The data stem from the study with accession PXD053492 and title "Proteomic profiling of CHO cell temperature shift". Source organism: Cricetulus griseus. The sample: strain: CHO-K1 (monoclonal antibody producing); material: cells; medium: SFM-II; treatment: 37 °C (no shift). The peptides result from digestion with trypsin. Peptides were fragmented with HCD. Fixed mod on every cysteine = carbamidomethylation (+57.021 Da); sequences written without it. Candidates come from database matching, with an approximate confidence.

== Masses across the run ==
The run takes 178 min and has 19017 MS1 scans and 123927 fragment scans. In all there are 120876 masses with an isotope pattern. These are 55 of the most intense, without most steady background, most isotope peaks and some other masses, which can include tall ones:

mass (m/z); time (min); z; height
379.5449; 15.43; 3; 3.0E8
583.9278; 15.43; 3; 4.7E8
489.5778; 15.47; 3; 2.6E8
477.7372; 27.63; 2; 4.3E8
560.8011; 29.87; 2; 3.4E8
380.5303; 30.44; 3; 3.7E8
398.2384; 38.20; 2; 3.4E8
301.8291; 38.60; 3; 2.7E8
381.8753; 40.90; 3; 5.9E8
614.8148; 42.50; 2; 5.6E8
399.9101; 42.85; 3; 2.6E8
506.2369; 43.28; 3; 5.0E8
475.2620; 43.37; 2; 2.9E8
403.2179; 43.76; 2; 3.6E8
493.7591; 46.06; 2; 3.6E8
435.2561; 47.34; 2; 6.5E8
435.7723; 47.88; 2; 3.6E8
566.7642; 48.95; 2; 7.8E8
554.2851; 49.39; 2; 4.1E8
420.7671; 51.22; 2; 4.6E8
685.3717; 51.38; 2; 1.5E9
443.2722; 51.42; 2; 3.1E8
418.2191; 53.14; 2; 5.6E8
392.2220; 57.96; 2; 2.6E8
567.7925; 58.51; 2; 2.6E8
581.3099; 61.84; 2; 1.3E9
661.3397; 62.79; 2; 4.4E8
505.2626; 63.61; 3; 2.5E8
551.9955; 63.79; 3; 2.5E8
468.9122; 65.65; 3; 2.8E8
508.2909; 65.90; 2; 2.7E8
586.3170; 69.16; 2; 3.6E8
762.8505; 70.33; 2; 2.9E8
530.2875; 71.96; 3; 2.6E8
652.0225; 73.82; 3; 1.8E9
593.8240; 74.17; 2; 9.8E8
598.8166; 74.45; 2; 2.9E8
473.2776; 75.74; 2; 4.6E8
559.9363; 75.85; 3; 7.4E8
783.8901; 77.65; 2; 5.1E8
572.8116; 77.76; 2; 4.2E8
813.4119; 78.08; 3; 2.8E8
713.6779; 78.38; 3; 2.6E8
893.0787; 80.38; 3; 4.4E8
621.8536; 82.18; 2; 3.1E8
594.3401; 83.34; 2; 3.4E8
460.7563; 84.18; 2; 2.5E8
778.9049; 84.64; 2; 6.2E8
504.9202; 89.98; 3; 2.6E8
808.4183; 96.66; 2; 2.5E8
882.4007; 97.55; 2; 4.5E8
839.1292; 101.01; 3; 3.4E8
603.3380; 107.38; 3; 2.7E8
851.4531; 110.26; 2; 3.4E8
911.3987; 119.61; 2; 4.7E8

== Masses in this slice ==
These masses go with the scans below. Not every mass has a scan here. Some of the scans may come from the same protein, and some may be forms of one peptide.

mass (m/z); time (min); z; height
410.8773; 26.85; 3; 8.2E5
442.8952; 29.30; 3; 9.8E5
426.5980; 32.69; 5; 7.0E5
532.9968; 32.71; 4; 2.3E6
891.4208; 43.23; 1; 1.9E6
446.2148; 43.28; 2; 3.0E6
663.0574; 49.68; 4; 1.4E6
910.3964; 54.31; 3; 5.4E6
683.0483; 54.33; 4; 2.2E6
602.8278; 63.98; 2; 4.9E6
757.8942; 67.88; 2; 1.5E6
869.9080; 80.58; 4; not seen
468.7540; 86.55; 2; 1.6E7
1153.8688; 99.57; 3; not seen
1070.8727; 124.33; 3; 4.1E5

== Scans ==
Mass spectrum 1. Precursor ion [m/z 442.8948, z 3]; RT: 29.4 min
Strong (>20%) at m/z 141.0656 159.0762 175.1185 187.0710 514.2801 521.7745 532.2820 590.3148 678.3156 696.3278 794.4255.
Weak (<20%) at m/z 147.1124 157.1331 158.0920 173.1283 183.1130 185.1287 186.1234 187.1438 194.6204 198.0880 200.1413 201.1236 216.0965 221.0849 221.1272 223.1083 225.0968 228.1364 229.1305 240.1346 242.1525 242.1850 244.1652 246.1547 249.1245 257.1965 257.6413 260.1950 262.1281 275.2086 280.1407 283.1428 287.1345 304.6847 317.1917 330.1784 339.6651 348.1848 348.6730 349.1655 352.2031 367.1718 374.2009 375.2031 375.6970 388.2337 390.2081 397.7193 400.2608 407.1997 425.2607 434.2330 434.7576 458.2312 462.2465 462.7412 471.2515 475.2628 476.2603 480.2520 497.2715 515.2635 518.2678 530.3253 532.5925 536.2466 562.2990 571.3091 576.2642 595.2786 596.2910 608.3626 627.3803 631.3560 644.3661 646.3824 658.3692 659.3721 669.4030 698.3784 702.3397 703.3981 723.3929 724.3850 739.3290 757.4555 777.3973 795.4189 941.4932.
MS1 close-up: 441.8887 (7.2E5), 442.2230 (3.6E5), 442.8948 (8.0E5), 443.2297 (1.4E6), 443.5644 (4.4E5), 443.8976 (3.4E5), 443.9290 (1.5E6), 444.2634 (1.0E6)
Interpreted peaks: y1 +R 175.1185, y2 +A 246.1547, y3 +A 317.1917, y4 +A 388.2337, y4++ 194.6204, y5 +S 475.2628, y6 +G 532.2820, y7 +V 631.3560, b3 +AAH 280.1407, b4 +S 367.1718, b5 +I 480.2520, b6 +D 595.2786, b7 +T 696.3278, b7++ 348.6730, y1-NH3 158.0920, y2-NH3 229.1305, y5-NH3 458.2312, y6-H2O 514.2801, y6-NH3 515.2635, y6-H2O++ 257.6413, b3-H2O 262.1281, b4-H2O 349.1655, b5-H2O 462.2465, b7-H2O 678.3156, b7-H2O++ 339.6651, b8-H2O 777.3973, internal-GSA-H2O 198.0880, internal-GSA 216.0965, internal-GSAA 287.1345
Suggested sequence: AAHSIDTVGSAAAR
ID confidence: very strong, 99%

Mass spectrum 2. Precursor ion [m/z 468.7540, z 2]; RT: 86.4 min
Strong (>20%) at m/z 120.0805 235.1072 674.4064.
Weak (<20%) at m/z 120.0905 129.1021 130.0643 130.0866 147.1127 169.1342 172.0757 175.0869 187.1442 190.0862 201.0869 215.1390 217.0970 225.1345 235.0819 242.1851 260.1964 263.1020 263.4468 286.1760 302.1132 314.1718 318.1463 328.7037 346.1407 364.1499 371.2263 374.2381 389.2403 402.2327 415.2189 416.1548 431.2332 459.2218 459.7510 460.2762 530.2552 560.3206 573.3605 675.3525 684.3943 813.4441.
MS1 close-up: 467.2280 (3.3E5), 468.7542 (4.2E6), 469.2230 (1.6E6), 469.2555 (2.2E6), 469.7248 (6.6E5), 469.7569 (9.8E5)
Interpreted peaks: y1 +K 147.1127, y2 +L 260.1964, y3 +E 389.2403, y4 +A 460.2762, y5 +L 573.3605, y6 +T 674.4064, b2 +DF 263.1020, b3 +T 364.1499, y1-H2O 129.1021, y1-NH3 130.0866, y2-H2O 242.1851, y3-H2O 371.2263, y6-H2O++ 328.7037, y7-H2O++ 402.2327, b3-H2O 346.1407, b4-H2O 459.2218, b5-H2O 530.2552, a2 235.1072, p-H2O++ 459.7510, internal-TL-CO 187.1442, internal-AE 201.0869, internal-TL 215.1390, internal-TLA 286.1760, internal-LAE 314.1718, internal-TLAE 415.2189, Imm-F 120.0805
Suggested sequence: DFTLAELK
ID confidence: very strong, 99%

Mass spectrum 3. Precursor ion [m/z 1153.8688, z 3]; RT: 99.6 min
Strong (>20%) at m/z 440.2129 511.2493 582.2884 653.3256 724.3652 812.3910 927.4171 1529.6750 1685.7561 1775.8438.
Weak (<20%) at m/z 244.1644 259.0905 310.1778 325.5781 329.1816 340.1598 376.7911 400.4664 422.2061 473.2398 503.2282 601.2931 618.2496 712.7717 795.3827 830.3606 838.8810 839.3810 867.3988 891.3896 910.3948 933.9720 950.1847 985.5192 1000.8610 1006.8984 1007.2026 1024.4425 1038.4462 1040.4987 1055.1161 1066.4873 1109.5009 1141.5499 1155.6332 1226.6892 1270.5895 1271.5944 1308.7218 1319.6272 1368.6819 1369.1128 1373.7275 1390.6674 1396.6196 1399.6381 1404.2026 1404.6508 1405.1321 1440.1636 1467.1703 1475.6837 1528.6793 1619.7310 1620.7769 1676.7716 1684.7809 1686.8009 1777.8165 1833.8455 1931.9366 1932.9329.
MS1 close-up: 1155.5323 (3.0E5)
Interpreted peaks: y2 +YK 310.1778, y3 +Y 473.2398, y4 +Q 601.2931, y6 +PN 812.3910, y7 +D 927.4171, y8 +L 1040.4987, y9 +T 1141.5499, y10 +E 1270.5895, y11 +E 1399.6381, y12 +E 1528.6793, y14 +GV 1684.7809, b4 440.2129, b5 +A 511.2493, b6 +A 582.2884, b7 +A 653.3256, b8 +A 724.3652, b14 1319.6272, b15 +A 1390.6674, b17 +DN 1619.7310, b18 +G 1676.7716, b18++ 838.8810, b19 +V 1775.8438, b21 +GV 1931.9366, y7-NH3 910.3948, b4-H2O 422.2061, b18-NH3++ 830.3606, internal-EE 259.0905, internal-LSQ 329.1816, internal-PNQ 340.1598, b18++ 13C 839.3810, b21 13C 1932.9329
Suggested sequence: (-17.03)-QLSQAAAAAATNHTADNGVGVEEETLDPNQYYK
ID confidence: very strong, 99%

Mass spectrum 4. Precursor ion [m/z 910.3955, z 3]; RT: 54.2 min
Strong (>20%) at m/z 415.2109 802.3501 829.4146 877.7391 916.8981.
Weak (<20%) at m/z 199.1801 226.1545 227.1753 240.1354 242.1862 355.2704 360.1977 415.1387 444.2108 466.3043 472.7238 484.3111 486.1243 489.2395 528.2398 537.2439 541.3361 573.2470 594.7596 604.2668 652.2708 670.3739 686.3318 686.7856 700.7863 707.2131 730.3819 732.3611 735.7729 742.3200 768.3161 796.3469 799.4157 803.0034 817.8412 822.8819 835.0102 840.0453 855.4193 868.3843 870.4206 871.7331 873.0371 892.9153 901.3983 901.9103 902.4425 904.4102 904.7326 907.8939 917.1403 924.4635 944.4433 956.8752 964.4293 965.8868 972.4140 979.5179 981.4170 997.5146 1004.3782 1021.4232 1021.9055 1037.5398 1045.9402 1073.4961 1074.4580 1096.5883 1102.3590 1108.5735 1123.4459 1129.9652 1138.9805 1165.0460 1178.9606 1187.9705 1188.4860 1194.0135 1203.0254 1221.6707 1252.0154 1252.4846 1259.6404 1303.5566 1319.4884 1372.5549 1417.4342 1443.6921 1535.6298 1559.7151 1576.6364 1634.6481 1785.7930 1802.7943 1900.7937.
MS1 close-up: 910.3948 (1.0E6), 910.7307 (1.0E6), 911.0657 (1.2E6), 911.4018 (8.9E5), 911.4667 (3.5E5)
Interpreted peaks: y3 +NAR 360.1977, y4 +E 489.2395, y5 +D 604.2668, y6 +K 732.3611, y7 +P 829.4146, y7++ 415.2109, y8 +D 944.4433, y8++ 472.7238, y9 +E 1073.4961, y9++ 537.2439, y10++ +D 594.7596, y11++ +D 652.2708, y12++ +S(+79.97) 735.7729, y16++ 965.8868, y19++ +GEE 1123.4459, y20++ +E 1187.9705, y21++ +K 1252.0154, y21+++ 835.0102, b2 +LL 227.1753, b3 +K 355.2704, b4 +E 484.3111, b5 +G 541.3361, b6 +E 670.3739, b7 +E 799.4157, b9 +PT 997.5146, b10 +V 1096.5883, b11 +Y 1259.6404, b16 1900.7937, y9-H2O++ 528.2398, y12-H3PO4 1372.5549, y12-H3PO4++ 686.7856, y13-H3PO4 1535.6298, y13-H3PO4++ 768.3161, y14-H3PO4++ 817.8412, y15-H3PO4++ 868.3843, y16-H3PO4++ 916.8981, y16-H2O++ 956.8752, y17-H3PO4++ 981.4170, y17-NH3++ 1021.9055, y18-H3PO4++ 1045.9402, y19-H3PO4++ 1074.4580, y20-H3PO4++ 1138.9805, y20-H2O++ 1178.9606, y21-H3PO4++ 1203.0254, b4-H2O 466.3043, b9-H2O 979.5179, b13-H3PO4 1443.6921, b16-H3PO4 1802.7943, b16-H3PO4++ 901.9103, a2 199.1801, p-H3PO4+++ 877.7391, p-NH3+++ 904.7326, internal-PK 226.1545, internal-LK 242.1862, internal-KEGE 444.2108
Suggested sequence: LLKEGEEPTVYS(+79.97)DDEDPKDENAR
ID confidence: very strong, 99%

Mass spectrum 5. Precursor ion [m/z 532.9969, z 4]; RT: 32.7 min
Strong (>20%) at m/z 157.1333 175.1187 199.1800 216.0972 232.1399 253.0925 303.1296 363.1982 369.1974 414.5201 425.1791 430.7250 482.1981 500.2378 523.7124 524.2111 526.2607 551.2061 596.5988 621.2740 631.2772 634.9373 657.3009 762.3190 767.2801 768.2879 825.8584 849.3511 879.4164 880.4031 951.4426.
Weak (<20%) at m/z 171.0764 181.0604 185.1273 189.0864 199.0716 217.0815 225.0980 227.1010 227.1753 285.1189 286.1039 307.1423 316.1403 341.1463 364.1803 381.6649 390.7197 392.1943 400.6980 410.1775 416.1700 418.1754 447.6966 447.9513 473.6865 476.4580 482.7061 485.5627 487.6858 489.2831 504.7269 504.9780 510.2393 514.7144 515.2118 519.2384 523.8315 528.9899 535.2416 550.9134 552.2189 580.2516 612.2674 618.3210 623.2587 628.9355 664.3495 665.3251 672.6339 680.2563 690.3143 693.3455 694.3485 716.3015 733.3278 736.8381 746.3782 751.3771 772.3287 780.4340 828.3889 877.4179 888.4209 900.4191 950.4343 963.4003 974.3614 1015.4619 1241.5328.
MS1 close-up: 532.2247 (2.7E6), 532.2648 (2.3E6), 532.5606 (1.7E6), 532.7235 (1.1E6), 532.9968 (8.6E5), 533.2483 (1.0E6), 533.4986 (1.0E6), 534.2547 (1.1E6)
Interpreted peaks: y1 +R 175.1187, y3 +ST 363.1982, y4 +Y 526.2607, y5 +M 657.3009, y6 +D 772.3287, y7 +K 900.4191, y8 +D 1015.4619, y10 +PE 1241.5328, y10++ 621.2740, y10+++ 414.5201, y12++ +SH 733.3278, y14++ +GQ 825.8584, y14+++ 550.9134, y15+++ +H 596.5988, y15++++ 447.6966, y16+++ +D 634.9373, y16++++ 476.4580, y17+++ +L 672.6339, y17++++ 504.7269, b2 +LL 227.1753, b6 664.3495, b7 +S 751.3771, b8 +H 888.4209, b13++ 736.8381, b14+++ +M 535.2416, y10-H2O++ 612.2674, a2 199.1800, internal-HGQS 410.1775, y15++++ 13C 447.9513, y17++++ 13C 504.9780
Suggested sequence: LLDHGQSHPEDKDMYSTR
ID confidence: very strong, 99%
Another precursor seems to contribute: STMQELNSR [z=2] - b2 189.0864, y5 618.3210, b6 690.3143, y6 746.3782, y7 877.4179

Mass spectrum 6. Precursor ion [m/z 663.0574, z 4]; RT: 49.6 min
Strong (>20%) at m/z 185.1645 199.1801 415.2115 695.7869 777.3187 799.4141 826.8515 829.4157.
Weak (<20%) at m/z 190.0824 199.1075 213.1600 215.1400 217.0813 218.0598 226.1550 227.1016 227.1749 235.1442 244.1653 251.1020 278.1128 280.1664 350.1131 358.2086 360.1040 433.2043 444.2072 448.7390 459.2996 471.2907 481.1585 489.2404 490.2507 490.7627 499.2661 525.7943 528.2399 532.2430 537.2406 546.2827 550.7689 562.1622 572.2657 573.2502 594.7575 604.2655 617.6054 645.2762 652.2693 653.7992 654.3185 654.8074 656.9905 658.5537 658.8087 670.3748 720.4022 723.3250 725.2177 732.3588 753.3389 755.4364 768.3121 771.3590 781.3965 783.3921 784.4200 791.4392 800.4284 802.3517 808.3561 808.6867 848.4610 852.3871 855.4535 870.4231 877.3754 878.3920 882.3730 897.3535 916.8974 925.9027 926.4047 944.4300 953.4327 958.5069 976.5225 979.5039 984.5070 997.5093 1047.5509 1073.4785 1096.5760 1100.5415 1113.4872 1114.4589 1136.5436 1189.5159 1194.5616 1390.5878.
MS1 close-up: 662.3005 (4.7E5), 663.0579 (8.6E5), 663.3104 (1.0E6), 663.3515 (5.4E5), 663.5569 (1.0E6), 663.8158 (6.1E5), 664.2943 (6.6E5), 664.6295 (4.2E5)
Against scan 4, the neutral mass is about 79.96 Da lighter. The peaks in common include scan 4's y6, y7, y7++, y8, y9, y9++, y10++ and y11++. Moved by the same mass, divided by the ion's charge: scan 4's y12++ to 695.7869, y16++ to 925.9027, y21+++ to 808.3561.
Interpreted peaks: y4 489.2404, y5 +D 604.2655, y6 +K 732.3588, y7 +P 829.4157, y7++ 415.2115, y8 +D 944.4300, y9 +E 1073.4785, y9++ 537.2406, y10++ +D 594.7575, y11++ +D 652.2693, y12 +S 1390.5878, y12++ 695.7869, y13++ +Y 777.3187, y14++ +V 826.8515, y15++ +T 877.3754, y16++ +P 925.9027, y16+++ 617.6054, y21+++ 808.3561, b2 +LL 227.1749, b6 670.3748, b7 +E 799.4141, b8++ +P 448.7390, b9 +T 997.5093, b9++ 499.2661, b10 +V 1096.5760, y9-H2O++ 528.2399, y13-H2O++ 768.3121, y16-H2O++ 916.8974, b7-H2O 781.3965, b9-H2O 979.5039, b9-H2O++ 490.2507, a2 199.1801, p-H2O++++ 658.5537, p-NH3++++ 658.8087, internal-PT 199.1075, internal-PK 226.1550, internal-EP 227.1016, internal-YS 251.1020, internal-DDE 360.1040, internal-KEGE 444.2072, internal-YSDD 481.1585, y21+++ 13C 808.6867, y16++ 13C 926.4047
Suggested sequence: LLKEGEEPTVYSDDEDPKDENAR
ID confidence: very strong, 99%

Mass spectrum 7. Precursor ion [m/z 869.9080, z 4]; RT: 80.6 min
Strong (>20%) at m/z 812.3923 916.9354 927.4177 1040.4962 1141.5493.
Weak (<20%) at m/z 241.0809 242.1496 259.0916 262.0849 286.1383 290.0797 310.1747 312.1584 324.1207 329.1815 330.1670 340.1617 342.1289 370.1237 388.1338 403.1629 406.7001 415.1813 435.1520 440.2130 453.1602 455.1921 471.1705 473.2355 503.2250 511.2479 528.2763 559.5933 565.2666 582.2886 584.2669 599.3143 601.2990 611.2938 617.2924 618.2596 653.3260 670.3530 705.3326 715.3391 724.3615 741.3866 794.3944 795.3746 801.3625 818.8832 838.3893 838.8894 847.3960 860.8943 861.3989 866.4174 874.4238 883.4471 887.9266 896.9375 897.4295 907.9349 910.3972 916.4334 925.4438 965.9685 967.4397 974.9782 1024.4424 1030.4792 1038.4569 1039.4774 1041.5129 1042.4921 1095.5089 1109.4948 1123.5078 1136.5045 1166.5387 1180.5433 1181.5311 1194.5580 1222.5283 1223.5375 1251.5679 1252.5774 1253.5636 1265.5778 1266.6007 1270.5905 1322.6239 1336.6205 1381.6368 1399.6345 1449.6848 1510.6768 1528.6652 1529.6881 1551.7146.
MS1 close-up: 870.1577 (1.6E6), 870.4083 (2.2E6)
Relative to scan 3, the neutral mass is about 17.02 Da heavier. The peaks in common include that scan's y4, y6, y7, y8, y9, y10, y11 and y12. Shifted by that mass, divided by the ion's charge: that scan's b5 to 528.2763, b6 to 599.3143, b7 to 670.3530, b8 to 741.3866, b18++ to 847.3960.
Interpreted peaks: y2 +YK 310.1747, y3 +Y 473.2355, y4 +Q 601.2990, y5 +N 715.3391, y6 +P 812.3923, y6++ 406.7001, y7 +D 927.4177, y8 +L 1040.4962, y9 +T 1141.5493, y10 +E 1270.5905, y11 +E 1399.6345, y12 +E 1528.6652, y29++ 1510.6768, b2 +QL 242.1496, b3 +S 329.1815, b5 +QA 528.2763, b6 +A 599.3143, b7 +A 670.3530, b8 +A 741.3866, b17++ 818.8832, b18++ +G 847.3960, b19++ +V 896.9375, b20++ +G 925.4438, b21++ +V 974.9782, b28++ 1381.6368, y4-NH3 584.2669, y6-NH3 795.3746, y7-NH3 910.3972, y10-H2O 1252.5774, y10-NH3 1253.5636, y21-NH3++ 1181.5311, b3-NH3 312.1584, b4-NH3 440.2130, b5-NH3 511.2479, b6-NH3 582.2886, b7-NH3 653.3260, b8-NH3 724.3615, b18-H2O++ 838.3893, b18-NH3++ 838.8894, b19-H2O++ 887.9266, b20-H2O++ 916.4334, b20-NH3++ 916.9354, b21-H2O++ 965.9685, b22-H2O++ 1030.4792, b23-NH3++ 1095.5089, b26-H2O++ 1266.6007, internal-EE-H2O 241.0809, internal-EE 259.0916, internal-GVE 286.1383, internal-TLD 330.1670, internal-PNQ 340.1617, internal-EEE-H2O 370.1237, internal-EEE 388.1338, internal-GVEE 415.1813, internal-QYY 455.1921, internal-PNQY 503.2250
Suggested sequence: QLSQAAAAAATNHTADNGVGVEEETLDPNQYYK
ID confidence: very strong, 99%

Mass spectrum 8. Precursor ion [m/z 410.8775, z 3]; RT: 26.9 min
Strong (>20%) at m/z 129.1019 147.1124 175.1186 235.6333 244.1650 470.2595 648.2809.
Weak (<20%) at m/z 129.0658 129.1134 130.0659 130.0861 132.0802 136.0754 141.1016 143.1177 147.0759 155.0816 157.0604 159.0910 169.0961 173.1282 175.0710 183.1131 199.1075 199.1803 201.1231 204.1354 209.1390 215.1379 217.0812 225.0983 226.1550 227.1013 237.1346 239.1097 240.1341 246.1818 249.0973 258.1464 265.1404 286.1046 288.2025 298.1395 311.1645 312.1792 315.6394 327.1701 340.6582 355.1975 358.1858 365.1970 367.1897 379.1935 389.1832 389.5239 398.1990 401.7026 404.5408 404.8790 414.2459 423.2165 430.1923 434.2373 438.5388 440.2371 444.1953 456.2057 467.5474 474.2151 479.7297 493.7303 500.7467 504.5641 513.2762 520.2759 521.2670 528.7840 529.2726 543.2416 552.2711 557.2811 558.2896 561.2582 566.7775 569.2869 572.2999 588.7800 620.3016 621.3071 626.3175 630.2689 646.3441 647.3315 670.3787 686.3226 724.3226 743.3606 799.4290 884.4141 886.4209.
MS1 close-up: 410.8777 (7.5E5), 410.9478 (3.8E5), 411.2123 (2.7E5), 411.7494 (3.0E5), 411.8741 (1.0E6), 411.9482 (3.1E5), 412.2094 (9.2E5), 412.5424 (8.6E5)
Interpreted peaks: y1 +K 147.1124, y2 +P 244.1650, y4 +PE 470.2595, y4++ 235.6333, y6 +SL 670.3787, y7 +E 799.4290, y9++ +EK 528.7840, y10++ +S 572.2999, b2 +SS 175.0710, b5 +EKE 561.2582, b6 +S 648.2809, y1-H2O 129.1019, y1-NH3 130.0861, y2-H2O 226.1550, y3-H2O 355.1975, y9-NH3++ 520.2759, b2-H2O 157.0604, b3-H2O 286.1046, b5-H2O 543.2416, b6-H2O 630.2689, b6-H2O++ 315.6394, b7-H2O 743.3606, a2 147.0759, p-H2O+++ 404.8790, internal-SL-CO 173.1282, internal-SL-H2O 183.1131, internal-PE-CO 199.1075, internal-SL 201.1231, internal-SE 217.0812, internal-PE 227.1013, internal-EK-H2O 240.1341, internal-EK 258.1464, internal-SEKE 474.2151
Suggested sequence: SSEKESLPEPK
ID confidence: very strong, 99%

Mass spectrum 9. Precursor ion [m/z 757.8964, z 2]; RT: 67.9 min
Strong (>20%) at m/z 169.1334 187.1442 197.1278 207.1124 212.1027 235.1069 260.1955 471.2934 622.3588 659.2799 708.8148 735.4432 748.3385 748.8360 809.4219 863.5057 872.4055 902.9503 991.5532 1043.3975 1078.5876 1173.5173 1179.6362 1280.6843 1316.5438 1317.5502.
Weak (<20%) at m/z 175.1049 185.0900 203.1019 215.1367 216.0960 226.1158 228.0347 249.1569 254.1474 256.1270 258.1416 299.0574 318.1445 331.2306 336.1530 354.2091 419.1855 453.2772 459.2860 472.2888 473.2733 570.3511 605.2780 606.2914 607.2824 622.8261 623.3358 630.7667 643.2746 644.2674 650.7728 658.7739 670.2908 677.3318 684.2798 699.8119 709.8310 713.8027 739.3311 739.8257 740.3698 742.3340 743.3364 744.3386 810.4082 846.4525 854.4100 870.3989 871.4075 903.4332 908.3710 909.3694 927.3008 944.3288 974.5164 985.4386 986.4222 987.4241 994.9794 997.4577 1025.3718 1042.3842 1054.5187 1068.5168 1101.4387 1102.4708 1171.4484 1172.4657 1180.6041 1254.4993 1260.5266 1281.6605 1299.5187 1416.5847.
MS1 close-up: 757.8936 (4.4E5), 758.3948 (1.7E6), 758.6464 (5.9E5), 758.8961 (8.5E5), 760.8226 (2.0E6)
Interpreted peaks: y2 +IK 260.1955, y3 +A 331.2306, y4 +Q 459.2860, y5 +Y 622.3588, y6 +I 735.4432, y7 +Q 863.5057, y8 +Q 991.5532, y9 +S 1078.5876, y10 +T 1179.6362, y11 +T 1280.6843, b2 +AY 235.1069, b3 +T 336.1530, y8-NH3 974.5164, b3-H2O 318.1445, b4-H2O 419.1855, a2 207.1124
Suggested sequence: AYTTSQQIYQAIK
ID confidence: very strong, 99%

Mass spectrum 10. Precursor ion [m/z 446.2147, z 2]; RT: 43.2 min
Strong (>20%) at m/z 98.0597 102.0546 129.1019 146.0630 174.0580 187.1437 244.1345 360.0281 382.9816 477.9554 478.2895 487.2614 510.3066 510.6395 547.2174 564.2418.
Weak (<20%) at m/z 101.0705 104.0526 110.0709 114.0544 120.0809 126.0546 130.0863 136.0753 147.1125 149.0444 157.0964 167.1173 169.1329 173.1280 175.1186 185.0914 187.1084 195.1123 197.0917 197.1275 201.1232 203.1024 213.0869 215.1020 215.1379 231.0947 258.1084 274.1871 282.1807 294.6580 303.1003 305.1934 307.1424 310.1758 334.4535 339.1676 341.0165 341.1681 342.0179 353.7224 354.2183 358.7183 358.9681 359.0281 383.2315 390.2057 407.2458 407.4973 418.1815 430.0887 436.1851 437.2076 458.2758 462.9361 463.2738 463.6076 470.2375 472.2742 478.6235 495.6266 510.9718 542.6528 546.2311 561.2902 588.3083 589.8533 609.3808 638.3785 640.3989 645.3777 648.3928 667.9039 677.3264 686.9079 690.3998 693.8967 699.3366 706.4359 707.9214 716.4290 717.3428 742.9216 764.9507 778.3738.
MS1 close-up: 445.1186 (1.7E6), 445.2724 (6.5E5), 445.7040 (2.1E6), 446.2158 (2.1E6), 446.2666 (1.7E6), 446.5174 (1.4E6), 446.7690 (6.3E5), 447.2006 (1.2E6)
Interpreted peaks: y1 +K 147.1125, y2 +C 307.1424, y3 +E 436.1851, y4 +Q 564.2418, y5 +L 677.3264, y5++ 339.1676, y6 +T 778.3738, b1 +(+42.01)-A 114.0544, b2 +T 215.1020, y1-H2O 129.1019, y1-NH3 130.0863, y4-H2O 546.2311, y4-NH3 547.2174, b2-H2O 197.0917, b3-H2O 310.1758, a2 187.1084, p-H2O++ 437.2076, Imm-Q 101.0705, Imm-E 102.0546
Suggested sequence: (+42.01)-ATLQECK
ID confidence: very strong, 99%

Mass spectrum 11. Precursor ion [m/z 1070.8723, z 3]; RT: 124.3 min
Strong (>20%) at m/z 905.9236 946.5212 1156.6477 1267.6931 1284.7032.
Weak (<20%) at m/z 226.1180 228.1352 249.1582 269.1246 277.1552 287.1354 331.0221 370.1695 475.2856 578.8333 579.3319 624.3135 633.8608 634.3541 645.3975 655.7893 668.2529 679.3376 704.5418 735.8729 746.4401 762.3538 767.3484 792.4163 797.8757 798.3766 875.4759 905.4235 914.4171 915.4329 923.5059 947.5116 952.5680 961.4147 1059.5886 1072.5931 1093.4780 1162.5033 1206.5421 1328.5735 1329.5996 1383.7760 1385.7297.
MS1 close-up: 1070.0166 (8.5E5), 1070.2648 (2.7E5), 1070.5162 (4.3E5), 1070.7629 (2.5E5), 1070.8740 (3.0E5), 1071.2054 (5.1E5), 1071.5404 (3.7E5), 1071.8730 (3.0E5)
Interpreted peaks: y4 475.2856, y6 +GL 645.3975, y7 +T 746.4401, y8 +E 875.4759, y9 +A 946.5212, y10 +L 1059.5886, y11 +P 1156.6477, y11++ 578.8333, y12 +Q 1284.7032, y13 +V 1383.7760, b2 +YL 277.1552, b10 1093.4780, y12-NH3 1267.6931, y12-H2O++ 633.8608, y12-NH3++ 634.3541, b9-NH3 961.4147, b11-H2O 1162.5033, a2 249.1582, internal-QP 226.1180, internal-VQ 228.1352, internal-TAN-H2O 269.1246, internal-TAN 287.1354, y11++ 13C 579.3319
Suggested sequence: YLLGNNSSEDSFLTANTVQPLAETGLQLSK
ID confidence: strong, 90%

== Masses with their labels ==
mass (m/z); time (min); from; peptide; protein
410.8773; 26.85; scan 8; SSEKESLPEPK; Apool
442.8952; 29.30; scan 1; AAHSIDTVGSAAAR; Acad11
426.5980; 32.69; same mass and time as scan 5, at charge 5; LLDHGQSHPEDKDMYSTR; Apool
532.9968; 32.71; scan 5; LLDHGQSHPEDKDMYSTR; Apool
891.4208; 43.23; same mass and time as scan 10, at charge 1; (+42.01)-ATLQECK; KARS1
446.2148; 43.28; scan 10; (+42.01)-ATLQECK; KARS1
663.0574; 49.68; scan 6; LLKEGEEPTVYSDDEDPKDENAR; Pgrmc1
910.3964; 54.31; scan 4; LLKEGEEPTVYS(+79.97)DDEDPKDENAR; Pgrmc1
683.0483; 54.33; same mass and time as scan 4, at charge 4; LLKEGEEPTVYS(+79.97)DDEDPKDENAR; Pgrmc1
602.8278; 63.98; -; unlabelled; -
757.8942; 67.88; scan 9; AYTTSQQIYQAIK; Apool
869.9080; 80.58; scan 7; QLSQAAAAAATNHTADNGVGVEEETLDPNQYYK; KARS1
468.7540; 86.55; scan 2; DFTLAELK; Pgrmc1
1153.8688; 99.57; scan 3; (-17.03)-QLSQAAAAAATNHTADNGVGVEEETLDPNQYYK; KARS1
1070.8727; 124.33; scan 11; YLLGNNSSEDSFLTANTVQPLAETGLQLSK; Acad11

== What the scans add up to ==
- Scans 1 and 11: 2 peptides of Acyl-CoA dehydrogenase family member 11 (Acad11, G3GZH2). These scans cover residues 326-355 and 690-703 of its 779 residues.
- Scans 2, 4 and 6: 2 peptides of Membrane-associated progesterone receptor component 1 (Pgrmc1, A0A3L7H5N7). These scans cover residues 72-79 and 170-192 of its 195 residues.
- Scans 3, 7 and 10: 2 peptides of Lysine--tRNA ligase (KARS1, P37879). These scans cover residues 2-8 and 46-78 of its 597 residues.
- Scans 5, 8 and 9: 3 peptides of MICOS complex subunit (Apool, A0A9J7GKX8). These scans cover residues 180-192, 198-208 and 259-276 of its 277 residues.